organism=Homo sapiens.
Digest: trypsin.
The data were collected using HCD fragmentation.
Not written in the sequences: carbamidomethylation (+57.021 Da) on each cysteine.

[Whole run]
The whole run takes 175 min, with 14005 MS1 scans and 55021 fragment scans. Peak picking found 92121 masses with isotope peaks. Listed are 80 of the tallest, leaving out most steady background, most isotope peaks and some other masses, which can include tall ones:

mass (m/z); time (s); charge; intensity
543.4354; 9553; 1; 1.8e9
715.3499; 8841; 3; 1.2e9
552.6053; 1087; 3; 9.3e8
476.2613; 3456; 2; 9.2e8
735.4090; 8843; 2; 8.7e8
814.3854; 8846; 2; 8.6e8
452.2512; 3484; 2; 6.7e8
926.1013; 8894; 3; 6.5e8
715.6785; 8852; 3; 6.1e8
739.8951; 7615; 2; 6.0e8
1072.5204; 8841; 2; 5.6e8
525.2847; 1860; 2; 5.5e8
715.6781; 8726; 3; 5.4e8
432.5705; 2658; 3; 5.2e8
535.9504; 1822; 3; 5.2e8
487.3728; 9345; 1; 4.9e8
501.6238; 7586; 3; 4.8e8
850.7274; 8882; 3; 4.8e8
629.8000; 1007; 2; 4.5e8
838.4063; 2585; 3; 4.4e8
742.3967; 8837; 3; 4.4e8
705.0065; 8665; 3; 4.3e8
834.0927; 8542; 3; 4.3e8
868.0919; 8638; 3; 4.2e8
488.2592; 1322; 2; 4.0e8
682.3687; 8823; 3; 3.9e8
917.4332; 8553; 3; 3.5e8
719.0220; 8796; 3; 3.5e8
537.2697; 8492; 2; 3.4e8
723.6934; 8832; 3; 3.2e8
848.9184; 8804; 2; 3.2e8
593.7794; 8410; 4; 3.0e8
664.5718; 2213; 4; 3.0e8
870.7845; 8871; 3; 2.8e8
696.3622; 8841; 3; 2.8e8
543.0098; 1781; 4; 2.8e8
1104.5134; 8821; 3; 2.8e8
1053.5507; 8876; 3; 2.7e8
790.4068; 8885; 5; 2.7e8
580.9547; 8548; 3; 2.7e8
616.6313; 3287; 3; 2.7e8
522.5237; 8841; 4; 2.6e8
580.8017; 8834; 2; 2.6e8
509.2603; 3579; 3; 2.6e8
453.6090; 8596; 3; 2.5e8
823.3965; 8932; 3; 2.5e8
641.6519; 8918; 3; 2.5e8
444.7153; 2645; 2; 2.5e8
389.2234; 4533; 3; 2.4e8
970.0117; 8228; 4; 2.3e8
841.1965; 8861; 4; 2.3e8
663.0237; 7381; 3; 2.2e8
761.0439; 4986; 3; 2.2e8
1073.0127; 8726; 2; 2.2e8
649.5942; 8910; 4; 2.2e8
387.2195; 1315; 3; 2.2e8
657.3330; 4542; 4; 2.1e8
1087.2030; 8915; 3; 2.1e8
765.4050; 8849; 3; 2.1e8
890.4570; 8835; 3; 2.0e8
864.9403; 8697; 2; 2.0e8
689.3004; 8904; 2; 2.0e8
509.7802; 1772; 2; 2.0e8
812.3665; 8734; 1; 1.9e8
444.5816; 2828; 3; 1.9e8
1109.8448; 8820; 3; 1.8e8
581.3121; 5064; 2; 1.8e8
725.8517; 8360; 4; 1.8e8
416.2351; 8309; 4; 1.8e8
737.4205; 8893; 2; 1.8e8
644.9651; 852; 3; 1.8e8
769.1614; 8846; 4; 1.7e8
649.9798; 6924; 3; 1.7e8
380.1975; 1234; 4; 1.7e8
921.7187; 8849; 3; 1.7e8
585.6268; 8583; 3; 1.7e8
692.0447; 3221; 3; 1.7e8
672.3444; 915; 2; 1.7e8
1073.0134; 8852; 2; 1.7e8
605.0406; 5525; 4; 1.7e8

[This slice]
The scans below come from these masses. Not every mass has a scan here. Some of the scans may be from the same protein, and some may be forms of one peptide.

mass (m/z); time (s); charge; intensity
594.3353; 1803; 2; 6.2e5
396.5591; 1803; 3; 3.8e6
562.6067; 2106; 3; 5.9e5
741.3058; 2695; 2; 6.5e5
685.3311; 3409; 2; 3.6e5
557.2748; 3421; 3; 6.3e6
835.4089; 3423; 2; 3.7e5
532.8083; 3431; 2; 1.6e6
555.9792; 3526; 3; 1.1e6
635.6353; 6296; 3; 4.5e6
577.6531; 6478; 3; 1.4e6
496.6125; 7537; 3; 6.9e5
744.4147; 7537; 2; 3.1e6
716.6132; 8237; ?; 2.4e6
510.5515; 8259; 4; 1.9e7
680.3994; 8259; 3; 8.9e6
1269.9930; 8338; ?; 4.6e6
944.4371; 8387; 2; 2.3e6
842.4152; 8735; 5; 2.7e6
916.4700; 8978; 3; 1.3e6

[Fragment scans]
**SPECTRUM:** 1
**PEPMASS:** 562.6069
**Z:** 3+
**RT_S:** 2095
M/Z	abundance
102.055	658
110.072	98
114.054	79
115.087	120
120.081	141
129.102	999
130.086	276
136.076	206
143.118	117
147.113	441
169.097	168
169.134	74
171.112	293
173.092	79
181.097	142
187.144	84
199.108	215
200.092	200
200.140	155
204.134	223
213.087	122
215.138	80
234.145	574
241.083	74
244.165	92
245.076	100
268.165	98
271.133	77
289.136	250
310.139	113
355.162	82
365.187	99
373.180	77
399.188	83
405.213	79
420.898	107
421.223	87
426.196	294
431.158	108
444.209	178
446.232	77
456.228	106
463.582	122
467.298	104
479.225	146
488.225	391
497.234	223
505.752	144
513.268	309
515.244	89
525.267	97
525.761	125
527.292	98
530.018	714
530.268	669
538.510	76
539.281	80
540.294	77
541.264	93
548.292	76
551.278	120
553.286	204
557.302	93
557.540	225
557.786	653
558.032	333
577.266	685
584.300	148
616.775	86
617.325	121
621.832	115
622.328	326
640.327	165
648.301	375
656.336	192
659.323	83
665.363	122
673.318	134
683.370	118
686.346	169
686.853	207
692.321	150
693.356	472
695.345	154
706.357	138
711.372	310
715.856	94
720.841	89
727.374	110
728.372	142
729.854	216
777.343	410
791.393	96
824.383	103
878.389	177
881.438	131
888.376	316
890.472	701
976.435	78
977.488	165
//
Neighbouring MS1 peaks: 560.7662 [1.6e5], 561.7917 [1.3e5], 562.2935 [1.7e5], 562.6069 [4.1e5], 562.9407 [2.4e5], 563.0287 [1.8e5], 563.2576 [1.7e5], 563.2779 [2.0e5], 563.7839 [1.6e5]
Peptide matches:
* EDKAPVAPTEAPDM[+15.9949]AK (0.99)
Fragment annotation: 102.06 is a1, 129.10 is y1-H2O, 130.09 is y1-NH3, 147.11 is y1, 200.14 is y2-H2O, 245.08 is b2, 268.17 is internal-APV, 271.13 is b5(2+), 289.14 is y5(2+), 355.16 is b3-H2O, 365.19 is y3, 399.19 is internal-APTE, 426.20 is b4-H2O, 431.16 is internal-APDM[+15.9949], 444.21 is b4, 446.23 is b9-H2O(2+), 456.23 is y9-CH4SO(2+), 479.23 is y9-H2O(2+), 488.23 is y9(2+), 513.27 is a5, 541.26 is b5, 577.27 is y5, 584.30 is y6-CH4SO, 622.33 is b6-H2O, 640.33 is b6, 648.30 is y6, 683.37 is a7, 693.36 is b7-H2O, 711.37 is b7, 777.34 is y7, 791.39 is b8-NH3, 878.39 is y8

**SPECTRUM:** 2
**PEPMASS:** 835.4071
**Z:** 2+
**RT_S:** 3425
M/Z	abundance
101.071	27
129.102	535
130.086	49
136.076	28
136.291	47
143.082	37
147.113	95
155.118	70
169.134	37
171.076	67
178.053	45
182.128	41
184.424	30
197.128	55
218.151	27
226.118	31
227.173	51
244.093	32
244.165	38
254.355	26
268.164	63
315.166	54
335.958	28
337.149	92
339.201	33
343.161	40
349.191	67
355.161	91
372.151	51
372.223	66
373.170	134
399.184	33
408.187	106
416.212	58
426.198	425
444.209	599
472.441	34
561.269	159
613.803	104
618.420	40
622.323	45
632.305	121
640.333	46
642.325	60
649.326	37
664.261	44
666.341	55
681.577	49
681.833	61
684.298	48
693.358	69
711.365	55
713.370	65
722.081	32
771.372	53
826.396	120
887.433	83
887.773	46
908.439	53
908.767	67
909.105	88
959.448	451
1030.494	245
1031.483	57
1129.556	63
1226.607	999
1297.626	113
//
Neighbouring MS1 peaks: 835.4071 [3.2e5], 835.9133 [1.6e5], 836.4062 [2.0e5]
Relative to scan 1, the neutral mass is about 16.00 Da lighter. The peaks in common include scan 1's b4, b6, b7 and y1. Shifted by that mass: scan 1's y3 to 349.19, y5 to 561.27, y6 to 632.31.
Peptide matches:
* EDKAPVAPTEAPDMAK (0.99)
Fragment annotation: 129.10 is y1-H2O, 130.09 is y1-NH3, 147.11 is y1, 169.13 is internal-PV-CO, 197.13 is internal-PV, 218.15 is y2, 268.16 is internal-APV, 315.17 is internal-DKA, 339.20 is internal-APVA, 349.19 is y3, 355.16 is b3-H2O, 373.17 is b3, 399.18 is internal-APTE, 416.21 is a4, 426.20 is b4-H2O, 444.21 is b4, 561.27 is y5, 613.80 is y12(2+), 622.32 is b6-H2O, 632.31 is y6, 640.33 is b6, 649.33 is y13(2+), 693.36 is b7-H2O, 711.37 is b7, 713.37 is y14(2+), 826.40 is prec-H2O(2+), 959.45 is y9, 1030.49 is y10, 1129.56 is y11, 1226.61 is y12, 1297.63 is y13

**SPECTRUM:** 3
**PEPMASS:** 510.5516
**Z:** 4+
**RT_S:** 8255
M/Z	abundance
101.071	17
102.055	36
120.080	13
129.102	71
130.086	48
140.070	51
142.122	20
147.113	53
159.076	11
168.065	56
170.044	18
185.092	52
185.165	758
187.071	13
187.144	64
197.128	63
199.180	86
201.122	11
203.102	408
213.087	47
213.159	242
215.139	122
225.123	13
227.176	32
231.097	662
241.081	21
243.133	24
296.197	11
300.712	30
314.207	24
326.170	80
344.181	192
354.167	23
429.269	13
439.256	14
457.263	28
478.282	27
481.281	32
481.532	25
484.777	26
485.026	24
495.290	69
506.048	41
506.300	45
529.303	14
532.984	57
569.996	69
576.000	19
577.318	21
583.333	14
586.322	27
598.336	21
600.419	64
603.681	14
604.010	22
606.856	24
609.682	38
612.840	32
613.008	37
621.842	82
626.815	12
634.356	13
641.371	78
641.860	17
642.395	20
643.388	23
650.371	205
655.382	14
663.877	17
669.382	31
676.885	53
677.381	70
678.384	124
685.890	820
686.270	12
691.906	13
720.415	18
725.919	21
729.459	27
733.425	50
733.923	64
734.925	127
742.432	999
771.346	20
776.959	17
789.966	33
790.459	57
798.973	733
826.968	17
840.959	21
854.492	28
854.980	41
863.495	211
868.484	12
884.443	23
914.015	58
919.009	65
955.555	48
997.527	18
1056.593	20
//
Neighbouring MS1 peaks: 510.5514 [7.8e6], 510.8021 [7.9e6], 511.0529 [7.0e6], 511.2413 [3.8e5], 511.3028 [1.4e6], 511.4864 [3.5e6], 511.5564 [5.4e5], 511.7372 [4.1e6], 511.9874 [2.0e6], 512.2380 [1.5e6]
Peptide matches:
* VLTEIIASRTPEELRAIK (0.99)
Fragment annotation: 102.06 is Imm-E, 129.10 is y1-H2O, 130.09 is y1-NH3, 147.11 is y1, 159.08 is internal-AS, 185.17 is a2, 187.14 is internal-LT-CO, 197.13 is internal-LT-H2O, 199.18 is internal-II-CO, 203.10 is internal-TE-CO, 213.09 is internal-TE-H2O, 213.16 is b2, 215.14 is internal-LT, 225.12 is internal-EI-H2O, 227.18 is internal-II, 231.10 is internal-TE, 243.13 is internal-EI, 296.20 is b3-H2O, 300.71 is y5(2+), 314.21 is b3, 326.17 is internal-LTE-H2O, 344.18 is internal-LTE, 457.26 is internal-LTEI, 478.28 is y8(2+), 495.29 is y13(3+), 506.05 is prec-H2O(4+), 506.30 is prec-H2O(4+) M+1, 532.98 is y14(3+), 576.00 is y15(3+), 600.42 is y5, 606.86 is y10(2+), 609.68 is y16(3+), 641.37 is y11-H2O(2+), 641.86 is y11-NH3(2+), 650.37 is y11(2+), 676.89 is y12-H2O(2+), 677.38 is y12-NH3(2+), 685.89 is y12(2+), 729.46 is y6, 733.43 is y13-H2O(2+), 733.92 is y13-NH3(2+), 742.43 is y13(2+), 789.97 is y14-H2O(2+), 790.46 is y14-NH3(2+), 798.97 is y14(2+), 854.49 is y15-H2O(2+), 854.98 is b15(2+), 863.50 is y15(2+), 914.02 is y16(2+), 955.56 is y8, 1056.59 is y9

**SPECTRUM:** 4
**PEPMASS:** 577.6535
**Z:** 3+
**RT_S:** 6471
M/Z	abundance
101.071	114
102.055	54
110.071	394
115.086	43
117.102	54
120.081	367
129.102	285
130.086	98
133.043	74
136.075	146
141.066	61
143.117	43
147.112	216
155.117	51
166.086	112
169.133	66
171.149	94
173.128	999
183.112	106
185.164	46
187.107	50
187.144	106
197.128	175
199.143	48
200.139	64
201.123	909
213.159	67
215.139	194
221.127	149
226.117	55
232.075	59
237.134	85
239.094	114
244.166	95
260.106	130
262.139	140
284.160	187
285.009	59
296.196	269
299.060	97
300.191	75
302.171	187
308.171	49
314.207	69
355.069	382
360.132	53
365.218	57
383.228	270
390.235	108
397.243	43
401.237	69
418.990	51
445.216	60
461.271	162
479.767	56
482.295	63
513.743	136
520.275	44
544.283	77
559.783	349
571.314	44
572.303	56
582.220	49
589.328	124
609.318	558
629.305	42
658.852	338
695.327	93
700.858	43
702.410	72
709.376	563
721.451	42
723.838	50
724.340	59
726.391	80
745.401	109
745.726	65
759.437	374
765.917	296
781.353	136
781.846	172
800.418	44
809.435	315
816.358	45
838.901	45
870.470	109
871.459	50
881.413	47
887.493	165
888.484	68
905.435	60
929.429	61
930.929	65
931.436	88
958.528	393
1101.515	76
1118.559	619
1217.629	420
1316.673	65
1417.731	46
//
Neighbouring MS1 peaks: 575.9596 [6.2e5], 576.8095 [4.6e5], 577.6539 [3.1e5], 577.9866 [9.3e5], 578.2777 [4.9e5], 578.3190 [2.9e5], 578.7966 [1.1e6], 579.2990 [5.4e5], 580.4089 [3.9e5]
Peptide matches:
* ISITVVCAQGLQAKDK (0.99)
Fragment annotation: 101.07 is Imm-Q, 129.10 is y1-H2O, 130.09 is y1-NH3, 133.04 is Imm-C(cam), 147.11 is y1, 171.15 is internal-VV-CO, 173.13 is a2, 183.11 is b2-H2O, 187.11 is y3-NH3(2+), 187.14 is internal-IT-CO, 197.13 is internal-IT-H2O, 199.14 is internal-VV, 200.14 is internal-AK, 201.12 is b2, 215.14 is internal-IT, 232.08 is internal-CA, 260.11 is internal-VC, 262.14 is y2, 284.16 is internal-SIT-H2O, 296.20 is b3-H2O, 300.19 is internal-TVV, 302.17 is internal-SIT, 314.21 is b3, 360.13 is internal-CAQ, 390.24 is y3, 397.24 is b4-H2O, 401.24 is internal-SITV, 461.27 is y4, 479.77 is y9(2+), 559.78 is y10(2+), 571.31 is y5-H2O, 572.30 is y5-NH3, 589.33 is y5, 609.32 is y11(2+), 658.85 is y12(2+), 700.86 is y13-NH3(2+), 702.41 is y6, 709.38 is y13(2+), 759.44 is y7, 765.92 is y14(2+), 809.44 is y15(2+), 870.47 is y8-NH3, 887.49 is y8, 958.53 is y9, 1118.56 is y10, 1217.63 is y11, 1417.73 is y13

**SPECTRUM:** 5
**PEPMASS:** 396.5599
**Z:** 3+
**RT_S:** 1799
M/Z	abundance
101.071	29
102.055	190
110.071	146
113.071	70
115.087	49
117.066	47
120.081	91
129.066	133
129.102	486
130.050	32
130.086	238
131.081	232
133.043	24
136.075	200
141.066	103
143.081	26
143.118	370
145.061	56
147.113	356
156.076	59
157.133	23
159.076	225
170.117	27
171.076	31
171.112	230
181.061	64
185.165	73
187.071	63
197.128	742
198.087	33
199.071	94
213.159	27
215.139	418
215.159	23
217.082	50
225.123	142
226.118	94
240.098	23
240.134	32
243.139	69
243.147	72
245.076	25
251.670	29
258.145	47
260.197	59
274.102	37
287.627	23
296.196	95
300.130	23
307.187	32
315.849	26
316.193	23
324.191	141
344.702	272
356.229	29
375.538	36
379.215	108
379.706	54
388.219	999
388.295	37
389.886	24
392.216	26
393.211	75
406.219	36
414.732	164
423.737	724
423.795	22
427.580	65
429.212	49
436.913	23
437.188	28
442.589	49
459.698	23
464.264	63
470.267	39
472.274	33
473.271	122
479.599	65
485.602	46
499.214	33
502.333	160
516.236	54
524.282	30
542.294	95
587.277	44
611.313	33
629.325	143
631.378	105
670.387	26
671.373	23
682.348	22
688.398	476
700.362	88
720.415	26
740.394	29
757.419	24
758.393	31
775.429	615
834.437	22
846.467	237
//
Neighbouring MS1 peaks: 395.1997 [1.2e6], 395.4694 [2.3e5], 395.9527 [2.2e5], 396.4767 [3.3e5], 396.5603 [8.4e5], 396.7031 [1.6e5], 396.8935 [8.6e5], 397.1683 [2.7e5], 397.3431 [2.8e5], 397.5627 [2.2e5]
Peptide matches:
* ELVASGENKIK (0.99)
Fragment annotation: 102.06 is a1, 117.07 is internal-SG-CO, 129.10 is y1-H2O, 130.09 is y1-NH3, 131.08 is internal-AS-CO, 141.07 is internal-AS-H2O, 143.12 is internal-VA-CO, 145.06 is internal-SG, 147.11 is y1, 159.08 is internal-AS, 171.11 is internal-VA, 185.17 is internal-LV-CO, 187.07 is internal-GE, 213.16 is internal-LV, 215.14 is a2, 225.12 is b2-H2O, 240.13 is internal-VAS-H2O, 243.15 is internal-NK, 251.67 is y4(2+), 258.15 is internal-VAS, 260.20 is y2, 274.10 is internal-SGE, 307.19 is y5-H2O(2+), 315.85 is y9(3+), 316.19 is y5(2+), 324.19 is b3-H2O, 344.70 is y6(2+), 356.23 is internal-NKI, 379.22 is y7-H2O(2+), 379.71 is y7-NH3(2+), 388.22 is y7(2+), 388.30 is y3, 414.73 is y8-H2O(2+), 423.74 is y8(2+), 429.21 is internal-GENK, 464.26 is y9-H2O(2+), 473.27 is y9(2+), 502.33 is y4, 631.38 is y5, 670.39 is y6-H2O, 671.37 is y6-NH3, 688.40 is y6, 757.42 is y7-H2O, 775.43 is y7, 846.47 is y8

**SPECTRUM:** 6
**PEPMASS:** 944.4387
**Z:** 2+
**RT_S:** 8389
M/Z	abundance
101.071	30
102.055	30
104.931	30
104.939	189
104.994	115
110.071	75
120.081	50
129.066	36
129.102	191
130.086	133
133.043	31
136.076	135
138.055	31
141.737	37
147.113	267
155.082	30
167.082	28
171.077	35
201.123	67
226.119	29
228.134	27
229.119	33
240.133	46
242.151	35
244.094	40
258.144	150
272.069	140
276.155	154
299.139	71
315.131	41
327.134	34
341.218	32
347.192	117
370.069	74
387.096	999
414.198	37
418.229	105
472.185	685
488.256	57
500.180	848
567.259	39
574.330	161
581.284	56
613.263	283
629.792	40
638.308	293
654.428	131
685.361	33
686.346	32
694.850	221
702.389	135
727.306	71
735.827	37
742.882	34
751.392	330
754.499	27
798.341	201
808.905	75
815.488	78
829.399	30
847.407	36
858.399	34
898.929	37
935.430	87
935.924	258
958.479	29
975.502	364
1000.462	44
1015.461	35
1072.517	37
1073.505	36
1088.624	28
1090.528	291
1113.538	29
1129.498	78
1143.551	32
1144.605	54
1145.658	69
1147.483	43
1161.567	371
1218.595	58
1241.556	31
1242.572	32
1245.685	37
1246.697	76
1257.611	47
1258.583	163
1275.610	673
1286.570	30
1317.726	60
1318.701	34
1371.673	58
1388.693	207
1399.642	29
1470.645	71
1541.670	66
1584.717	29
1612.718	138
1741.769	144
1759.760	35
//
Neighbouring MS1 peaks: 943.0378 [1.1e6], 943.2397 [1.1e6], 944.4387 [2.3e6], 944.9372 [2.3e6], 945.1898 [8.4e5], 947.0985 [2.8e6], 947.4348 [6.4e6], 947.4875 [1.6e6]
Peptide matches:
* CQ[-17.0265]DLLNADCLQRAAEK (0.90)
Fragment annotation: 101.07 is Imm-Q, 102.06 is Imm-E, 129.10 is y1-H2O, 130.09 is y1-NH3, 133.04 is a1, 147.11 is y1, 201.12 is internal-DL-CO, 228.13 is internal-LN, 229.12 is internal-DL, 242.15 is internal-LQ, 258.14 is y2-H2O, 272.07 is b2, 276.16 is y2, 341.22 is internal-LLN, 347.19 is y3, 370.07 is b3-NH3, 387.10 is b3, 414.20 is internal-LNAD, 418.23 is y4, 472.19 is a4, 488.26 is y8(2+), 500.18 is b4, 574.33 is y5, 581.28 is y10(2+), 613.26 is b5, 629.79 is y11-NH3(2+), 638.31 is y11(2+), 685.36 is y6-NH3, 694.85 is y12(2+), 702.39 is y6, 727.31 is b6, 735.83 is b12(2+), 742.88 is y13-NH3(2+), 751.39 is y13(2+), 798.34 is b7, 808.91 is y14(2+), 935.43 is prec-H2O(2+), 935.92 is prec-NH3(2+), 958.48 is y8-NH3, 975.50 is y8, 1072.52 is y9-H2O, 1073.51 is y9-NH3, 1090.53 is y9, 1143.55 is y10-H2O, 1161.57 is y10, 1258.58 is y11-NH3, 1275.61 is y11, 1371.67 is y12-NH3, 1388.69 is y12, 1470.65 is b12, 1541.67 is b13, 1584.72 is a14, 1612.72 is b14, 1741.77 is b15

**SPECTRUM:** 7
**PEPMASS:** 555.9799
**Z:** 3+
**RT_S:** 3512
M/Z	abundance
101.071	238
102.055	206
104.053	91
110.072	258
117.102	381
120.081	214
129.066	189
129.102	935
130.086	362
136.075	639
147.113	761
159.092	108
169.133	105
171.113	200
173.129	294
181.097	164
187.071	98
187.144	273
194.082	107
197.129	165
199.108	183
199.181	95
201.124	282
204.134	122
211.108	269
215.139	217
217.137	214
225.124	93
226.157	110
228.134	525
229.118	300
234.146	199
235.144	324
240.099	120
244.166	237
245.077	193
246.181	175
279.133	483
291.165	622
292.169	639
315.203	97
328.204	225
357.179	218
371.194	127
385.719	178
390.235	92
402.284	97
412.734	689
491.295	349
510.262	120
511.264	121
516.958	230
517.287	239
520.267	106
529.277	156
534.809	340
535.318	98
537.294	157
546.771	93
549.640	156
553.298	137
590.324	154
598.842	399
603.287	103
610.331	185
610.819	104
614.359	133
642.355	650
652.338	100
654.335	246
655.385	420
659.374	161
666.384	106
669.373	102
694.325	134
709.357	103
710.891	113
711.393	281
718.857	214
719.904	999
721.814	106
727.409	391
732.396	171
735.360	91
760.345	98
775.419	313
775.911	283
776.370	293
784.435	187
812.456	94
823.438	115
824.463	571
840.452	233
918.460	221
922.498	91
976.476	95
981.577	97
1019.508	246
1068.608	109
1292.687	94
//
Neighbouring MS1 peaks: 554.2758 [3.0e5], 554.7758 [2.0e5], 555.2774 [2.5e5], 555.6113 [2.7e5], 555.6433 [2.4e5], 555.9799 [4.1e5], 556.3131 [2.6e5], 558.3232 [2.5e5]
Peptide matches:
* VQELQSPPRASQVVK (0.99)
Fragment annotation: 101.07 is Imm-Q, 102.06 is Imm-E, 129.10 is y1-H2O, 130.09 is y1-NH3, 147.11 is y1, 173.13 is y3(2+), 211.11 is b2-NH3, 228.13 is b2, 246.18 is y2, 357.18 is b3, 371.19 is internal-QEL, 491.30 is y9(2+), 534.81 is y10(2+), 590.32 is y11-NH3(2+), 598.84 is y11(2+), 614.36 is y6-NH3, 652.34 is b12-H2O(2+), 655.39 is y12(2+), 710.89 is b13(2+), 711.39 is y13-NH3(2+), 719.90 is y13(2+), 775.42 is y14-NH3(2+), 981.58 is y9, 1068.61 is y10
Another precursor seems to contribute: IDESSLTGESDQVRK [z=3] - 229.12 is b2, 402.28 is y3, 732.40 is y6, 918.46 is y8, 1019.51 is y9

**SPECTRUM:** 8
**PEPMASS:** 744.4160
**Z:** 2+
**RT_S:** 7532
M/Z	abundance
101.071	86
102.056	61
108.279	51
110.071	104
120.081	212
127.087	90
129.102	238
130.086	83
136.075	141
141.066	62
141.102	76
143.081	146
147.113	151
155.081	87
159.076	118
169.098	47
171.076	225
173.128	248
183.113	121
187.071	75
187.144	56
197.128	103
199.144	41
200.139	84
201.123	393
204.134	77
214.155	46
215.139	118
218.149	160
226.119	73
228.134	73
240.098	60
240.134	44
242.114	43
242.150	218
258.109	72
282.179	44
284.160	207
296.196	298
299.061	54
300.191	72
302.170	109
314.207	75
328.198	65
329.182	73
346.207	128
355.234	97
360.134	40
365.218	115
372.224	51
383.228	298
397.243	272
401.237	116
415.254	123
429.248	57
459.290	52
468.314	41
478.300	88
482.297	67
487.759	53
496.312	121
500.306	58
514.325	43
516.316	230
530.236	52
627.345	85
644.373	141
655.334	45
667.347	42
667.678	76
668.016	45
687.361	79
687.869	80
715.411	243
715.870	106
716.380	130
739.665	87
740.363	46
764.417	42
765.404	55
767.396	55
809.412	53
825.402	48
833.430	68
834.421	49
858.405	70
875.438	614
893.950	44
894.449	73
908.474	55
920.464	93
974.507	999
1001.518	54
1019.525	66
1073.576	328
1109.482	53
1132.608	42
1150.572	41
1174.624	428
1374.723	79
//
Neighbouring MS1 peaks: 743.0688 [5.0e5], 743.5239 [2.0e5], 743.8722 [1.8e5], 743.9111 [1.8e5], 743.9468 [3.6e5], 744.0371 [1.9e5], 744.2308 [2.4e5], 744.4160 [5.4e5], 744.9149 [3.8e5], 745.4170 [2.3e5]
Compared with scan 4, this peptide measures about 243.12 Da lighter. Shared peaks include scan 4's b2, b3 and y1. Shifted by that mass: that scan's y4 to 218.15 (y2 here), y5 to 346.21 (y3 here), y6 to 459.29 (y4 here), y7 to 516.32 (y5 here), y8 to 644.37 (y6 here).
Peptide matches:
* ISITVVCAQGLQAK (0.99)
Fragment annotation: 101.07 is Imm-Q, 129.10 is y1-H2O, 130.09 is y1-NH3, 147.11 is y1, 173.13 is a2, 183.11 is b2-H2O, 187.14 is internal-IT-CO, 197.13 is internal-IT-H2O, 199.14 is internal-VV, 200.14 is y2-H2O, 201.12 is b2, 214.16 is internal-LQ-CO, 215.14 is internal-IT, 218.15 is y2, 242.15 is internal-LQ, 282.18 is internal-TVV-H2O, 284.16 is internal-SIT-H2O, 296.20 is b3-H2O, 300.19 is internal-TVV, 302.17 is internal-SIT, 314.21 is b3, 328.20 is y3-H2O, 329.18 is y3-NH3, 346.21 is y3, 360.13 is internal-CAQ, 397.24 is b4-H2O, 401.24 is internal-SITV, 415.25 is b4, 459.29 is y4, 487.76 is y9(2+), 496.31 is b5-H2O, 514.33 is b5, 516.32 is y5, 627.35 is y6-NH3, 644.37 is y6, 687.87 is y13(2+), 715.41 is y7, 858.41 is y8-NH3, 875.44 is y8, 974.51 is y9, 1073.58 is y10, 1174.62 is y11

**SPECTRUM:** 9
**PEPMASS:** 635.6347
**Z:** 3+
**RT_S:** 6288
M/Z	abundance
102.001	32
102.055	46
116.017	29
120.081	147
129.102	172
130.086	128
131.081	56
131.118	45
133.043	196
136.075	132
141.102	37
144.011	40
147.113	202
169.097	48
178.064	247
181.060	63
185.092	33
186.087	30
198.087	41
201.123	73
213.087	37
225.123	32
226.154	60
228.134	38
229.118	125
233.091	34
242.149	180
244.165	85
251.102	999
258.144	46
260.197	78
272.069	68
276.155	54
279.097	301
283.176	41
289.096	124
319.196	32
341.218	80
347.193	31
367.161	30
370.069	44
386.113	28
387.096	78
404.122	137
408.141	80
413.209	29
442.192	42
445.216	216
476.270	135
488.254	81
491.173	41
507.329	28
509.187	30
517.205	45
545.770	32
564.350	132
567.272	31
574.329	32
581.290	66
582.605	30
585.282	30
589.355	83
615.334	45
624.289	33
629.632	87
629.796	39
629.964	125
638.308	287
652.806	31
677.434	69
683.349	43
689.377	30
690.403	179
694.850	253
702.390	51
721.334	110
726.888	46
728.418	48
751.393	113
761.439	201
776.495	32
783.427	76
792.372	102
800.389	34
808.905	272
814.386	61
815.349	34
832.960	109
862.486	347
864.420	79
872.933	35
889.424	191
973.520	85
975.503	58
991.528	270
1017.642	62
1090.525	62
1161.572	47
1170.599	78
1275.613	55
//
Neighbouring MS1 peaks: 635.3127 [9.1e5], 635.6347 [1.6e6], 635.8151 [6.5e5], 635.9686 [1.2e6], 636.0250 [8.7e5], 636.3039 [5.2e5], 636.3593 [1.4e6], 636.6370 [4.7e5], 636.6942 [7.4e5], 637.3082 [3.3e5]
Compared with scan 6, this peptide measures about 17.02 Da heavier. The peaks in common include scan 6's y9, y10, y10(2+), y11, y11(2+), y12(2+), y13(2+) and y14(2+). Moved by the same mass: scan 6's b2 to 289.10, b3 to 404.12, b4 to 517.21.
Peptide matches:
* CQDLLNADCLQRAAEK (0.99)
Fragment annotation: 102.06 is Imm-E, 129.10 is y1-H2O, 130.09 is y1-NH3, 133.04 is a1, 147.11 is y1, 258.14 is y2-H2O, 272.07 is b2-NH3, 276.16 is y2, 289.10 is b2, 341.22 is internal-LLN, 347.19 is y3, 386.11 is b3-H2O, 387.10 is b3-NH3, 404.12 is b3, 488.25 is y8(2+), 517.21 is b4, 545.77 is y9(2+), 574.33 is y5, 581.29 is y10(2+), 629.63 is prec-H2O(3+), 629.80 is y11-NH3(2+), 629.96 is prec-NH3(3+), 638.31 is y11(2+), 694.85 is y12(2+), 702.39 is y6, 751.39 is y13(2+), 800.39 is y14-NH3(2+), 808.91 is y14(2+), 864.42 is y15-NH3(2+), 872.93 is y15(2+), 975.50 is y8, 1090.53 is y9, 1161.57 is y10, 1275.61 is y11
Another precursor seems to contribute: DYETATLSEIK [z=2] - 260.20 is y2, 279.10 is b2, 408.14 is b3, 476.27 is y4, 509.19 is b4, 589.36 is y5, 690.40 is y6, 761.44 is y7, 862.49 is y8, 991.53 is y9

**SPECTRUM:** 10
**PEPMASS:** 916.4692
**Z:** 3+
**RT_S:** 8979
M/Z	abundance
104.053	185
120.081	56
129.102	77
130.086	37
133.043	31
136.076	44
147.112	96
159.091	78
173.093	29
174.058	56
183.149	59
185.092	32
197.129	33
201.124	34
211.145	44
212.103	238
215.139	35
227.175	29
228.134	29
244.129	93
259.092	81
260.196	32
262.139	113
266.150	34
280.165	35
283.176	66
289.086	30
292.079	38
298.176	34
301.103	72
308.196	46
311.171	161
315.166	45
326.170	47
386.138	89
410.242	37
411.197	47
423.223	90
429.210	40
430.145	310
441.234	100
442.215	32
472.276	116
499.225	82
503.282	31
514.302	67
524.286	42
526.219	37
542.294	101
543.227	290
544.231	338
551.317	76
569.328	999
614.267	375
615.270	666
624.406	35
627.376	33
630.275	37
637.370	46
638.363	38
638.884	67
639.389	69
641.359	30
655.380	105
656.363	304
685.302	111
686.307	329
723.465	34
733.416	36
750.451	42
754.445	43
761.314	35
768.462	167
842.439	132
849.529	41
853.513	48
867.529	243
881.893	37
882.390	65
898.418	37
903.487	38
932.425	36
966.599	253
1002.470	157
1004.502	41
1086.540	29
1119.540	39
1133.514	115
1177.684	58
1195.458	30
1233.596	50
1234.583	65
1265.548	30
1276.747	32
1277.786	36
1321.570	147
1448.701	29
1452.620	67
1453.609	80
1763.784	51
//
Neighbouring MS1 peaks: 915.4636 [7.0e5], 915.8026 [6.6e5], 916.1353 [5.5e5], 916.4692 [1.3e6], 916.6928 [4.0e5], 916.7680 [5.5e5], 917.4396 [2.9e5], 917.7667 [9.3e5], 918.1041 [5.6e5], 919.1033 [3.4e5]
Peptide matches:
* SGVAGGILLVVPNVM[+15.9949]GMMCWSPPLDK as its M+3 isotope (0.85)
Fragment annotation: 104.05 is Imm-M, 129.10 is y1-H2O, 130.09 is y1-NH3, 133.04 is Imm-C(cam), 147.11 is y1, 159.09 is Imm-W, 183.15 is internal-PL-CO, 185.09 is internal-SP, 197.13 is internal-VP, 211.15 is internal-PL, 212.10 is internal-PN, 227.18 is internal-IL, 228.13 is internal-GVA, 244.13 is b3, 262.14 is y2, 292.08 is internal-MC, 308.20 is internal-PPL, 311.17 is internal-VPN, 315.17 is b4, 326.17 is internal-PLD, 410.24 is internal-VVPN, 411.20 is b6-H2O, 423.22 is internal-PPLD, 429.21 is b6, 472.28 is y4, 524.29 is b7-H2O, 542.29 is b7, 551.32 is y5-H2O, 569.33 is y5, 637.37 is b8-H2O, 655.38 is b8, 656.36 is y6, 750.45 is b9-H2O, 768.46 is b9, 842.44 is y7, 867.53 is b10, 966.60 is b11, 1002.47 is y8, 1133.51 is y9, 1177.68 is b13, 1321.57 is y11

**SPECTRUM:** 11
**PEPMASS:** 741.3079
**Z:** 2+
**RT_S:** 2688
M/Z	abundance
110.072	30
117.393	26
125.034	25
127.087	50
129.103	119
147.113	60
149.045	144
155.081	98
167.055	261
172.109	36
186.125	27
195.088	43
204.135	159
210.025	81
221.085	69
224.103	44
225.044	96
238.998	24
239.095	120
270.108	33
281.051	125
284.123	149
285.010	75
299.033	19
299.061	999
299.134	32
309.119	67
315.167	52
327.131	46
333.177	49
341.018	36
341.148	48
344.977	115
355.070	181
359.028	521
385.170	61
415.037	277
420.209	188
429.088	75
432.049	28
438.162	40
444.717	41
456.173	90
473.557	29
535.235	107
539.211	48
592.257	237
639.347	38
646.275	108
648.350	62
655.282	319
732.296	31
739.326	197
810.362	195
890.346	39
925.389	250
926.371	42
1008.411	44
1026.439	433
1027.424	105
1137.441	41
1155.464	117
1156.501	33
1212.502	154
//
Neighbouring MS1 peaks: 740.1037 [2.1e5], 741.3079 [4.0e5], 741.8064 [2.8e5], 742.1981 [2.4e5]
Peptide matches:
* DGPGETDAFGN[+0.9840]SEGK (0.90)
Fragment annotation: 127.09 is internal-GP-CO, 129.10 is y1-H2O, 147.11 is y1, 155.08 is internal-GP, 186.13 is y2-H2O, 204.14 is y2, 270.11 is b3, 284.12 is internal-PGE, 299.13 is a4, 309.12 is b4-H2O, 315.17 is y3-H2O, 327.13 is b4, 333.18 is y3, 341.15 is internal-GPGE, 385.17 is internal-PGET, 420.21 is y4, 438.16 is b5-H2O, 456.17 is b5, 535.24 is y5, 539.21 is b6-H2O, 592.26 is y6, 646.28 is y13-H2O(2+), 655.28 is y13(2+), 732.30 is prec-H2O(2+), 739.33 is y7, 810.36 is y8, 890.35 is b9, 925.39 is y9, 1026.44 is y10, 1212.50 is y12

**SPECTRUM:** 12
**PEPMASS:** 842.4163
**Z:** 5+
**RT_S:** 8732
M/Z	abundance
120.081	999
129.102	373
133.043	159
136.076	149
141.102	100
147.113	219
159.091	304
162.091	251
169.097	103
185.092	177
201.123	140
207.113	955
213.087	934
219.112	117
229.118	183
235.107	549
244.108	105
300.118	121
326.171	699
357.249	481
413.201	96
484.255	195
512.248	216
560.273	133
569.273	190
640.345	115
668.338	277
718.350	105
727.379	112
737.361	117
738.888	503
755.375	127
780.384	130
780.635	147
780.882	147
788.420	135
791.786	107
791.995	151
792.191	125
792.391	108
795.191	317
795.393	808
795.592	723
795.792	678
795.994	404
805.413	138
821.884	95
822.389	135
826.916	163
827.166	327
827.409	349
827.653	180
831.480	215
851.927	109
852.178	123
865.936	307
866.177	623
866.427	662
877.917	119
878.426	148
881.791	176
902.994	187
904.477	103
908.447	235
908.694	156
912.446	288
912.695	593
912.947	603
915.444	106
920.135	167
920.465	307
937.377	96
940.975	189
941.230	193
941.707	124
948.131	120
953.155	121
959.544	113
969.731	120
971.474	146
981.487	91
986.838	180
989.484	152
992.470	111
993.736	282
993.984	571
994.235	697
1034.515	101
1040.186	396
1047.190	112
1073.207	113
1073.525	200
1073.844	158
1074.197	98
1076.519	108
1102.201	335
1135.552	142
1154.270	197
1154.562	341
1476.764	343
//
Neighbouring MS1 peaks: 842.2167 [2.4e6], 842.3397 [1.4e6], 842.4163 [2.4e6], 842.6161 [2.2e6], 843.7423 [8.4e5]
Peptide matches:
* FSPDLWGVSVCTVDGQRHSTGDTKVPFCLQSCVKPLK as its M+2 isotope (0.85)
Fragment annotation: 120.08 is Imm-F, 129.10 is y1-H2O, 133.04 is Imm-C(cam), 147.11 is y1, 159.09 is Imm-W, 207.11 is a2, 235.11 is b2, 300.12 is internal-SPD, 326.17 is internal-PDL, 357.25 is y3, 413.20 is internal-SPDL, 512.25 is internal-PDLW, 560.27 is b5, 569.27 is internal-PDLWG, 668.34 is internal-PDLWGV, 738.89 is y12(2+), 788.42 is y13(2+), 831.48 is y7, 881.79 is y23(3+), 902.99 is y15(2+), 920.14 is y24(3+), 920.47 is y24(3+) M+1, 953.16 is y25(3+), 959.54 is y8, 971.47 is b9-H2O, 986.84 is y26(3+), 989.48 is b9, 1040.19 is y27(3+), 1073.21 is y28(3+), 1102.20 is y29(3+), 1476.76 is y12

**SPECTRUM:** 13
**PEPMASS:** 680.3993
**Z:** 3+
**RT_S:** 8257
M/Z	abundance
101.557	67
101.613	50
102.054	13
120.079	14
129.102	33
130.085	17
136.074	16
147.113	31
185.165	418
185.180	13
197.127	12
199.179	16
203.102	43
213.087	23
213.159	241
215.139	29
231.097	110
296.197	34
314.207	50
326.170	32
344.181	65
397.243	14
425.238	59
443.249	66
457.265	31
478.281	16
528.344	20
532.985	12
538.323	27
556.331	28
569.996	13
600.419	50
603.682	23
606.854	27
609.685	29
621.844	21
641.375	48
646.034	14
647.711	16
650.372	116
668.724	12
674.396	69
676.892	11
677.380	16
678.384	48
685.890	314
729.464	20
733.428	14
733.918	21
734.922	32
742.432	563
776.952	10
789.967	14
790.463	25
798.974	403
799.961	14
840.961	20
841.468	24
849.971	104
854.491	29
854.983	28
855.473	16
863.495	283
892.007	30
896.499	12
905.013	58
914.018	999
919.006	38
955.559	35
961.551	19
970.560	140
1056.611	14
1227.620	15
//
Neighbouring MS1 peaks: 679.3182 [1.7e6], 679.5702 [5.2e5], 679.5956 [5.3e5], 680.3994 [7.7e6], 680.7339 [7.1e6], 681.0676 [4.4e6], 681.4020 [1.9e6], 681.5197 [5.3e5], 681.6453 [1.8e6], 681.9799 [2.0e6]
Same neutral mass as scan 3, in a different charge state and at about the same time. Recurring here: scan 3's y10(2+), y11(2+), y12(2+), y13(2+), y14(2+), y15(2+), y16(2+) and y16(3+).
Peptide matches:
* VLTEIIASRTPEELRAIK (0.99)
Fragment annotation: 102.05 is Imm-E, 129.10 is y1-H2O, 130.09 is y1-NH3, 147.11 is y1, 185.17 is a2, 197.13 is internal-LT-H2O, 203.10 is internal-TE-CO, 213.09 is internal-TE-H2O, 213.16 is b2, 215.14 is internal-LT, 231.10 is internal-TE, 296.20 is b3-H2O, 314.21 is b3, 326.17 is internal-LTE-H2O, 344.18 is internal-LTE, 425.24 is b4-H2O, 443.25 is b4, 457.27 is internal-LTEI, 478.28 is y8(2+), 538.32 is b5-H2O, 556.33 is b5, 600.42 is y5, 606.85 is y10(2+), 609.69 is y16(3+), 650.37 is y11(2+), 674.40 is prec-H2O(3+), 676.89 is y12-H2O(2+), 677.38 is y12-NH3(2+), 685.89 is y12(2+), 729.46 is y6, 733.43 is y13-H2O(2+), 733.92 is y13-NH3(2+), 742.43 is y13(2+), 789.97 is y14-H2O(2+), 790.46 is y14-NH3(2+), 798.97 is y14(2+), 854.49 is y15-H2O(2+), 854.98 is b15(2+), 863.50 is y15(2+), 905.01 is y16-H2O(2+), 914.02 is y16(2+), 955.56 is y8, 961.55 is y17-H2O(2+), 970.56 is y17(2+), 1056.61 is y9

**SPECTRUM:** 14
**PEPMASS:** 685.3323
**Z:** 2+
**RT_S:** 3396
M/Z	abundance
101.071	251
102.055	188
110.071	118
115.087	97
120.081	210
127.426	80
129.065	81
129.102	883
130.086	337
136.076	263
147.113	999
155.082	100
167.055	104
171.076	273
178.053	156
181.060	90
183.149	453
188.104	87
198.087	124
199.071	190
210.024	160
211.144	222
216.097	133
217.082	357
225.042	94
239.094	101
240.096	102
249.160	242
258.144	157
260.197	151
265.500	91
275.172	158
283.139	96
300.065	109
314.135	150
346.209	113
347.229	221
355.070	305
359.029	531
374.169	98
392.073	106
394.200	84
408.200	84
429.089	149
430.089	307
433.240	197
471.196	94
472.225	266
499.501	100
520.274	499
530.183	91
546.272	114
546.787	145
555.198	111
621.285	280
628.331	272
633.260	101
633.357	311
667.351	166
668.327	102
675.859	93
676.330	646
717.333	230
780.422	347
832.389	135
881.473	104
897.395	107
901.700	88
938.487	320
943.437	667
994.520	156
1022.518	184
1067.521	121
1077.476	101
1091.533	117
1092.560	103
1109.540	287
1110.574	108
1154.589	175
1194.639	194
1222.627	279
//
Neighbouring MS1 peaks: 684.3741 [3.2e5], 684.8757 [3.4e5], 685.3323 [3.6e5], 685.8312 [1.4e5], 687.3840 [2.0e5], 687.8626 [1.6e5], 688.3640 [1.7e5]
Peptide matches:
* QSSEGTFLSSAQK (0.99)
Fragment annotation: 101.07 is a1, 102.06 is Imm-E, 120.08 is Imm-F, 129.10 is y1-H2O, 130.09 is y1-NH3, 147.11 is y1, 188.10 is a2, 198.09 is b2-H2O, 199.07 is b2-NH3, 216.10 is b2, 258.14 is y2-NH3, 275.17 is y2, 346.21 is y3, 374.17 is internal-SSAQ, 433.24 is y4, 520.27 is y5, 633.36 is y6, 676.33 is prec-H2O(2+), 780.42 is y7, 832.39 is b8-H2O, 881.47 is y8, 938.49 is y9, 1067.52 is y10, 1077.48 is b11-H2O

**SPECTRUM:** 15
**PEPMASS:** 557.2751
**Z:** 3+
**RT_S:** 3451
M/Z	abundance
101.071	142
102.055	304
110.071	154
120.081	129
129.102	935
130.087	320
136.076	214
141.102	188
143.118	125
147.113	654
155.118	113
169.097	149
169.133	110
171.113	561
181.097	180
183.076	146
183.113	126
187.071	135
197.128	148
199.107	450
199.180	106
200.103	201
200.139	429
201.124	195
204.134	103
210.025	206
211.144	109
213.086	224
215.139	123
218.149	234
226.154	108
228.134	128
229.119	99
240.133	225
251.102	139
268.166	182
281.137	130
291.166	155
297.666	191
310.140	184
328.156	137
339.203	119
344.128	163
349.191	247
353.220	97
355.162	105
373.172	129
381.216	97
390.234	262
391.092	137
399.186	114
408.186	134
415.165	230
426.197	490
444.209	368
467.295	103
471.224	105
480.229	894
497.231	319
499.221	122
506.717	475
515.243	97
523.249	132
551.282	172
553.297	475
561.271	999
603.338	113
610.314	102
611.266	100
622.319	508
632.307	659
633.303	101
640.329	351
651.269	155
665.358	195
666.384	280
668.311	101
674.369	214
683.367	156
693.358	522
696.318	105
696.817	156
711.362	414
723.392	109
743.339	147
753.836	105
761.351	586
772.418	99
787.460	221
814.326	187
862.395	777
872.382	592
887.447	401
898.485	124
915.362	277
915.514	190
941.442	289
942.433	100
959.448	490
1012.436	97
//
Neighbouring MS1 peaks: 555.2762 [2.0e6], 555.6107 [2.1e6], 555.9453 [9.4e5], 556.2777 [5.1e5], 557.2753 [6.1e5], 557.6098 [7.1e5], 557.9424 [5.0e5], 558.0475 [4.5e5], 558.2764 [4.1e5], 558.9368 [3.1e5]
The same neutral mass as scan 2, at another charge and at about the same time. Recurring here: scan 2's b6, b7, y1, y2, y3, y5, y6 and y9.
Peptide matches:
* EDKAPVAPTEAPDMAK (0.99)
Fragment annotation: 102.06 is a1, 129.10 is y1-H2O, 130.09 is y1-NH3, 141.10 is internal-AP-CO, 143.12 is internal-VA-CO, 147.11 is y1, 169.10 is internal-AP, 169.13 is internal-PV-CO, 171.11 is internal-VA, 181.10 is internal-PT-H2O, 197.13 is internal-PV, 199.11 is internal-PT, 200.14 is y2-H2O, 201.12 is y2-NH3, 213.09 is internal-PD, 218.15 is y2, 268.17 is internal-APV, 281.14 is y5(2+), 339.20 is internal-APVA, 344.13 is internal-PDM, 349.19 is y3, 355.16 is b3-H2O, 373.17 is b3, 399.19 is internal-APTE, 415.17 is internal-APDM, 426.20 is b4-H2O, 444.21 is b4, 471.22 is y9-H2O(2+), 480.23 is y9(2+), 523.25 is b5-H2O, 561.27 is y5, 611.27 is internal-PTEAPD, 622.32 is b6-H2O, 632.31 is y6, 640.33 is b6, 683.37 is a7, 693.36 is b7-H2O, 711.36 is b7, 743.34 is y7-H2O, 753.84 is b15-NH3(2+), 761.35 is y7, 862.40 is y8, 941.44 is y9-H2O, 942.43 is y9-NH3, 959.45 is y9

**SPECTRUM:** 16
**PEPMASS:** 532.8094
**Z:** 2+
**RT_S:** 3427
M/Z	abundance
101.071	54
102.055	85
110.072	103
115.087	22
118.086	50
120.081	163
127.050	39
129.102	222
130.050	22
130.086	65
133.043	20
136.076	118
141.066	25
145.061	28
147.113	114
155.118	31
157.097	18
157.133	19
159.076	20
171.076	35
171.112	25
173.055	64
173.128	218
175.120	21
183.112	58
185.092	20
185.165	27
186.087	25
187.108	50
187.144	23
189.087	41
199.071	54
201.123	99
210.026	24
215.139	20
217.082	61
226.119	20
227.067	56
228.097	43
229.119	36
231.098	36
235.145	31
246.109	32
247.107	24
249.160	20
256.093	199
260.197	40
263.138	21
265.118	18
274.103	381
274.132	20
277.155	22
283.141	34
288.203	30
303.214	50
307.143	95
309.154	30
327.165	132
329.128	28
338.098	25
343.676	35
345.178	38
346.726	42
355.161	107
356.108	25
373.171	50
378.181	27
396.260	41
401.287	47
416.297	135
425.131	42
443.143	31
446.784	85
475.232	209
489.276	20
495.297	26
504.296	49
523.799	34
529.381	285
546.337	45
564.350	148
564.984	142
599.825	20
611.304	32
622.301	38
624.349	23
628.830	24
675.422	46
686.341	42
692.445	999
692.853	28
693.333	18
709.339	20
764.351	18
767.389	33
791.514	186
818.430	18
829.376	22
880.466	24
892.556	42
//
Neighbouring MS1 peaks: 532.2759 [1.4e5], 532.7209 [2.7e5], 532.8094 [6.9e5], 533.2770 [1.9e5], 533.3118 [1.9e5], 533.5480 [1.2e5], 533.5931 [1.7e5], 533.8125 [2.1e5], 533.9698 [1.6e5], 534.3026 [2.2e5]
Peptide matches:
* GDTVYILRK (0.99)
Fragment annotation: 129.10 is y1-H2O, 130.09 is y1-NH3, 136.08 is Imm-Y, 145.06 is a2, 147.11 is y1, 173.06 is b2, 173.13 is internal-TV-CO, 183.11 is internal-TV-H2O, 189.09 is internal-DT-CO, 199.07 is internal-DT-H2O, 201.12 is internal-TV, 217.08 is internal-DT, 235.15 is internal-VY-CO, 246.11 is a3, 249.16 is internal-YI-CO, 256.09 is b3-H2O, 263.14 is internal-VY, 274.10 is b3, 277.16 is internal-YI, 303.21 is y2, 345.18 is a4, 346.73 is y5(2+), 355.16 is b4-H2O, 373.17 is b4, 396.26 is y6(2+), 416.30 is y3, 446.78 is y7(2+), 504.30 is y8(2+), 523.80 is prec-H2O(2+), 529.38 is y4, 546.34 is internal-YILR, 675.42 is y5-NH3, 692.45 is y5, 791.51 is y6, 892.56 is y7

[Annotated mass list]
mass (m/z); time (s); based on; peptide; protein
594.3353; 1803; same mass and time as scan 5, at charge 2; ELVASGENKIK; GLS
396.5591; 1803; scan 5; ELVASGENKIK; GLS
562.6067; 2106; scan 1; EDKAPVAPTEAPDM[+15.9949]AK; UNC13A
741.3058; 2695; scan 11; DGPGETDAFGN[+0.9840]SEGK; GLS
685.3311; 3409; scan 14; QSSEGTFLSSAQK; TOM1L2
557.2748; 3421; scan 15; EDKAPVAPTEAPDMAK; UNC13A
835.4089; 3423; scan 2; EDKAPVAPTEAPDMAK; UNC13A
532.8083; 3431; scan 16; GDTVYILRK; SORBS2
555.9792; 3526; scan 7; VQELQSPPRASQVVK; UNC13A (or a close relative)
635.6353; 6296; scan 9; CQDLLNADCLQRAAEK; UNC13A (or a close relative)
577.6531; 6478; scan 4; ISITVVCAQGLQAKDK; UNC13A
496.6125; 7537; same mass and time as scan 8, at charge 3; ISITVVCAQGLQAK; UNC13A
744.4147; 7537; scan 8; ISITVVCAQGLQAK; UNC13A
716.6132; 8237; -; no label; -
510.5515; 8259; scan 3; VLTEIIASRTPEELRAIK; ANXA5
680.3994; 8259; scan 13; VLTEIIASRTPEELRAIK; ANXA5
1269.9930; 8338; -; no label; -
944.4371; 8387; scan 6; CQ[-17.0265]DLLNADCLQRAAEK; UNC13A (or a close relative)
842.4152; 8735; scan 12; FSPDLWGVSVCTVDGQRHSTGDTKVPFCLQSCVKPLK as its M+2 isotope; GLS
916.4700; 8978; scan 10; SGVAGGILLVVPNVM[+15.9949]GMMCWSPPLDK as its M+3 isotope; GLS

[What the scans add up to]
- Scans 1, 2, 4, 6, 7, 8, 9 and 15: 5 peptides of Protein unc-13 homolog A (UNC13A, Q9UPW8). These scans cover residues 385-400, 595-610, 678-693 and 983-997 of its 1703 residues. 2 of the peptides could also come from a close relative.
- Scans 5, 10, 11 and 12: 4 peptides of Glutaminase kidney isoform, mitochondrial (GLS, O94925). These scans cover residues 107-132, 256-292 and 482-507 of its 669 residues.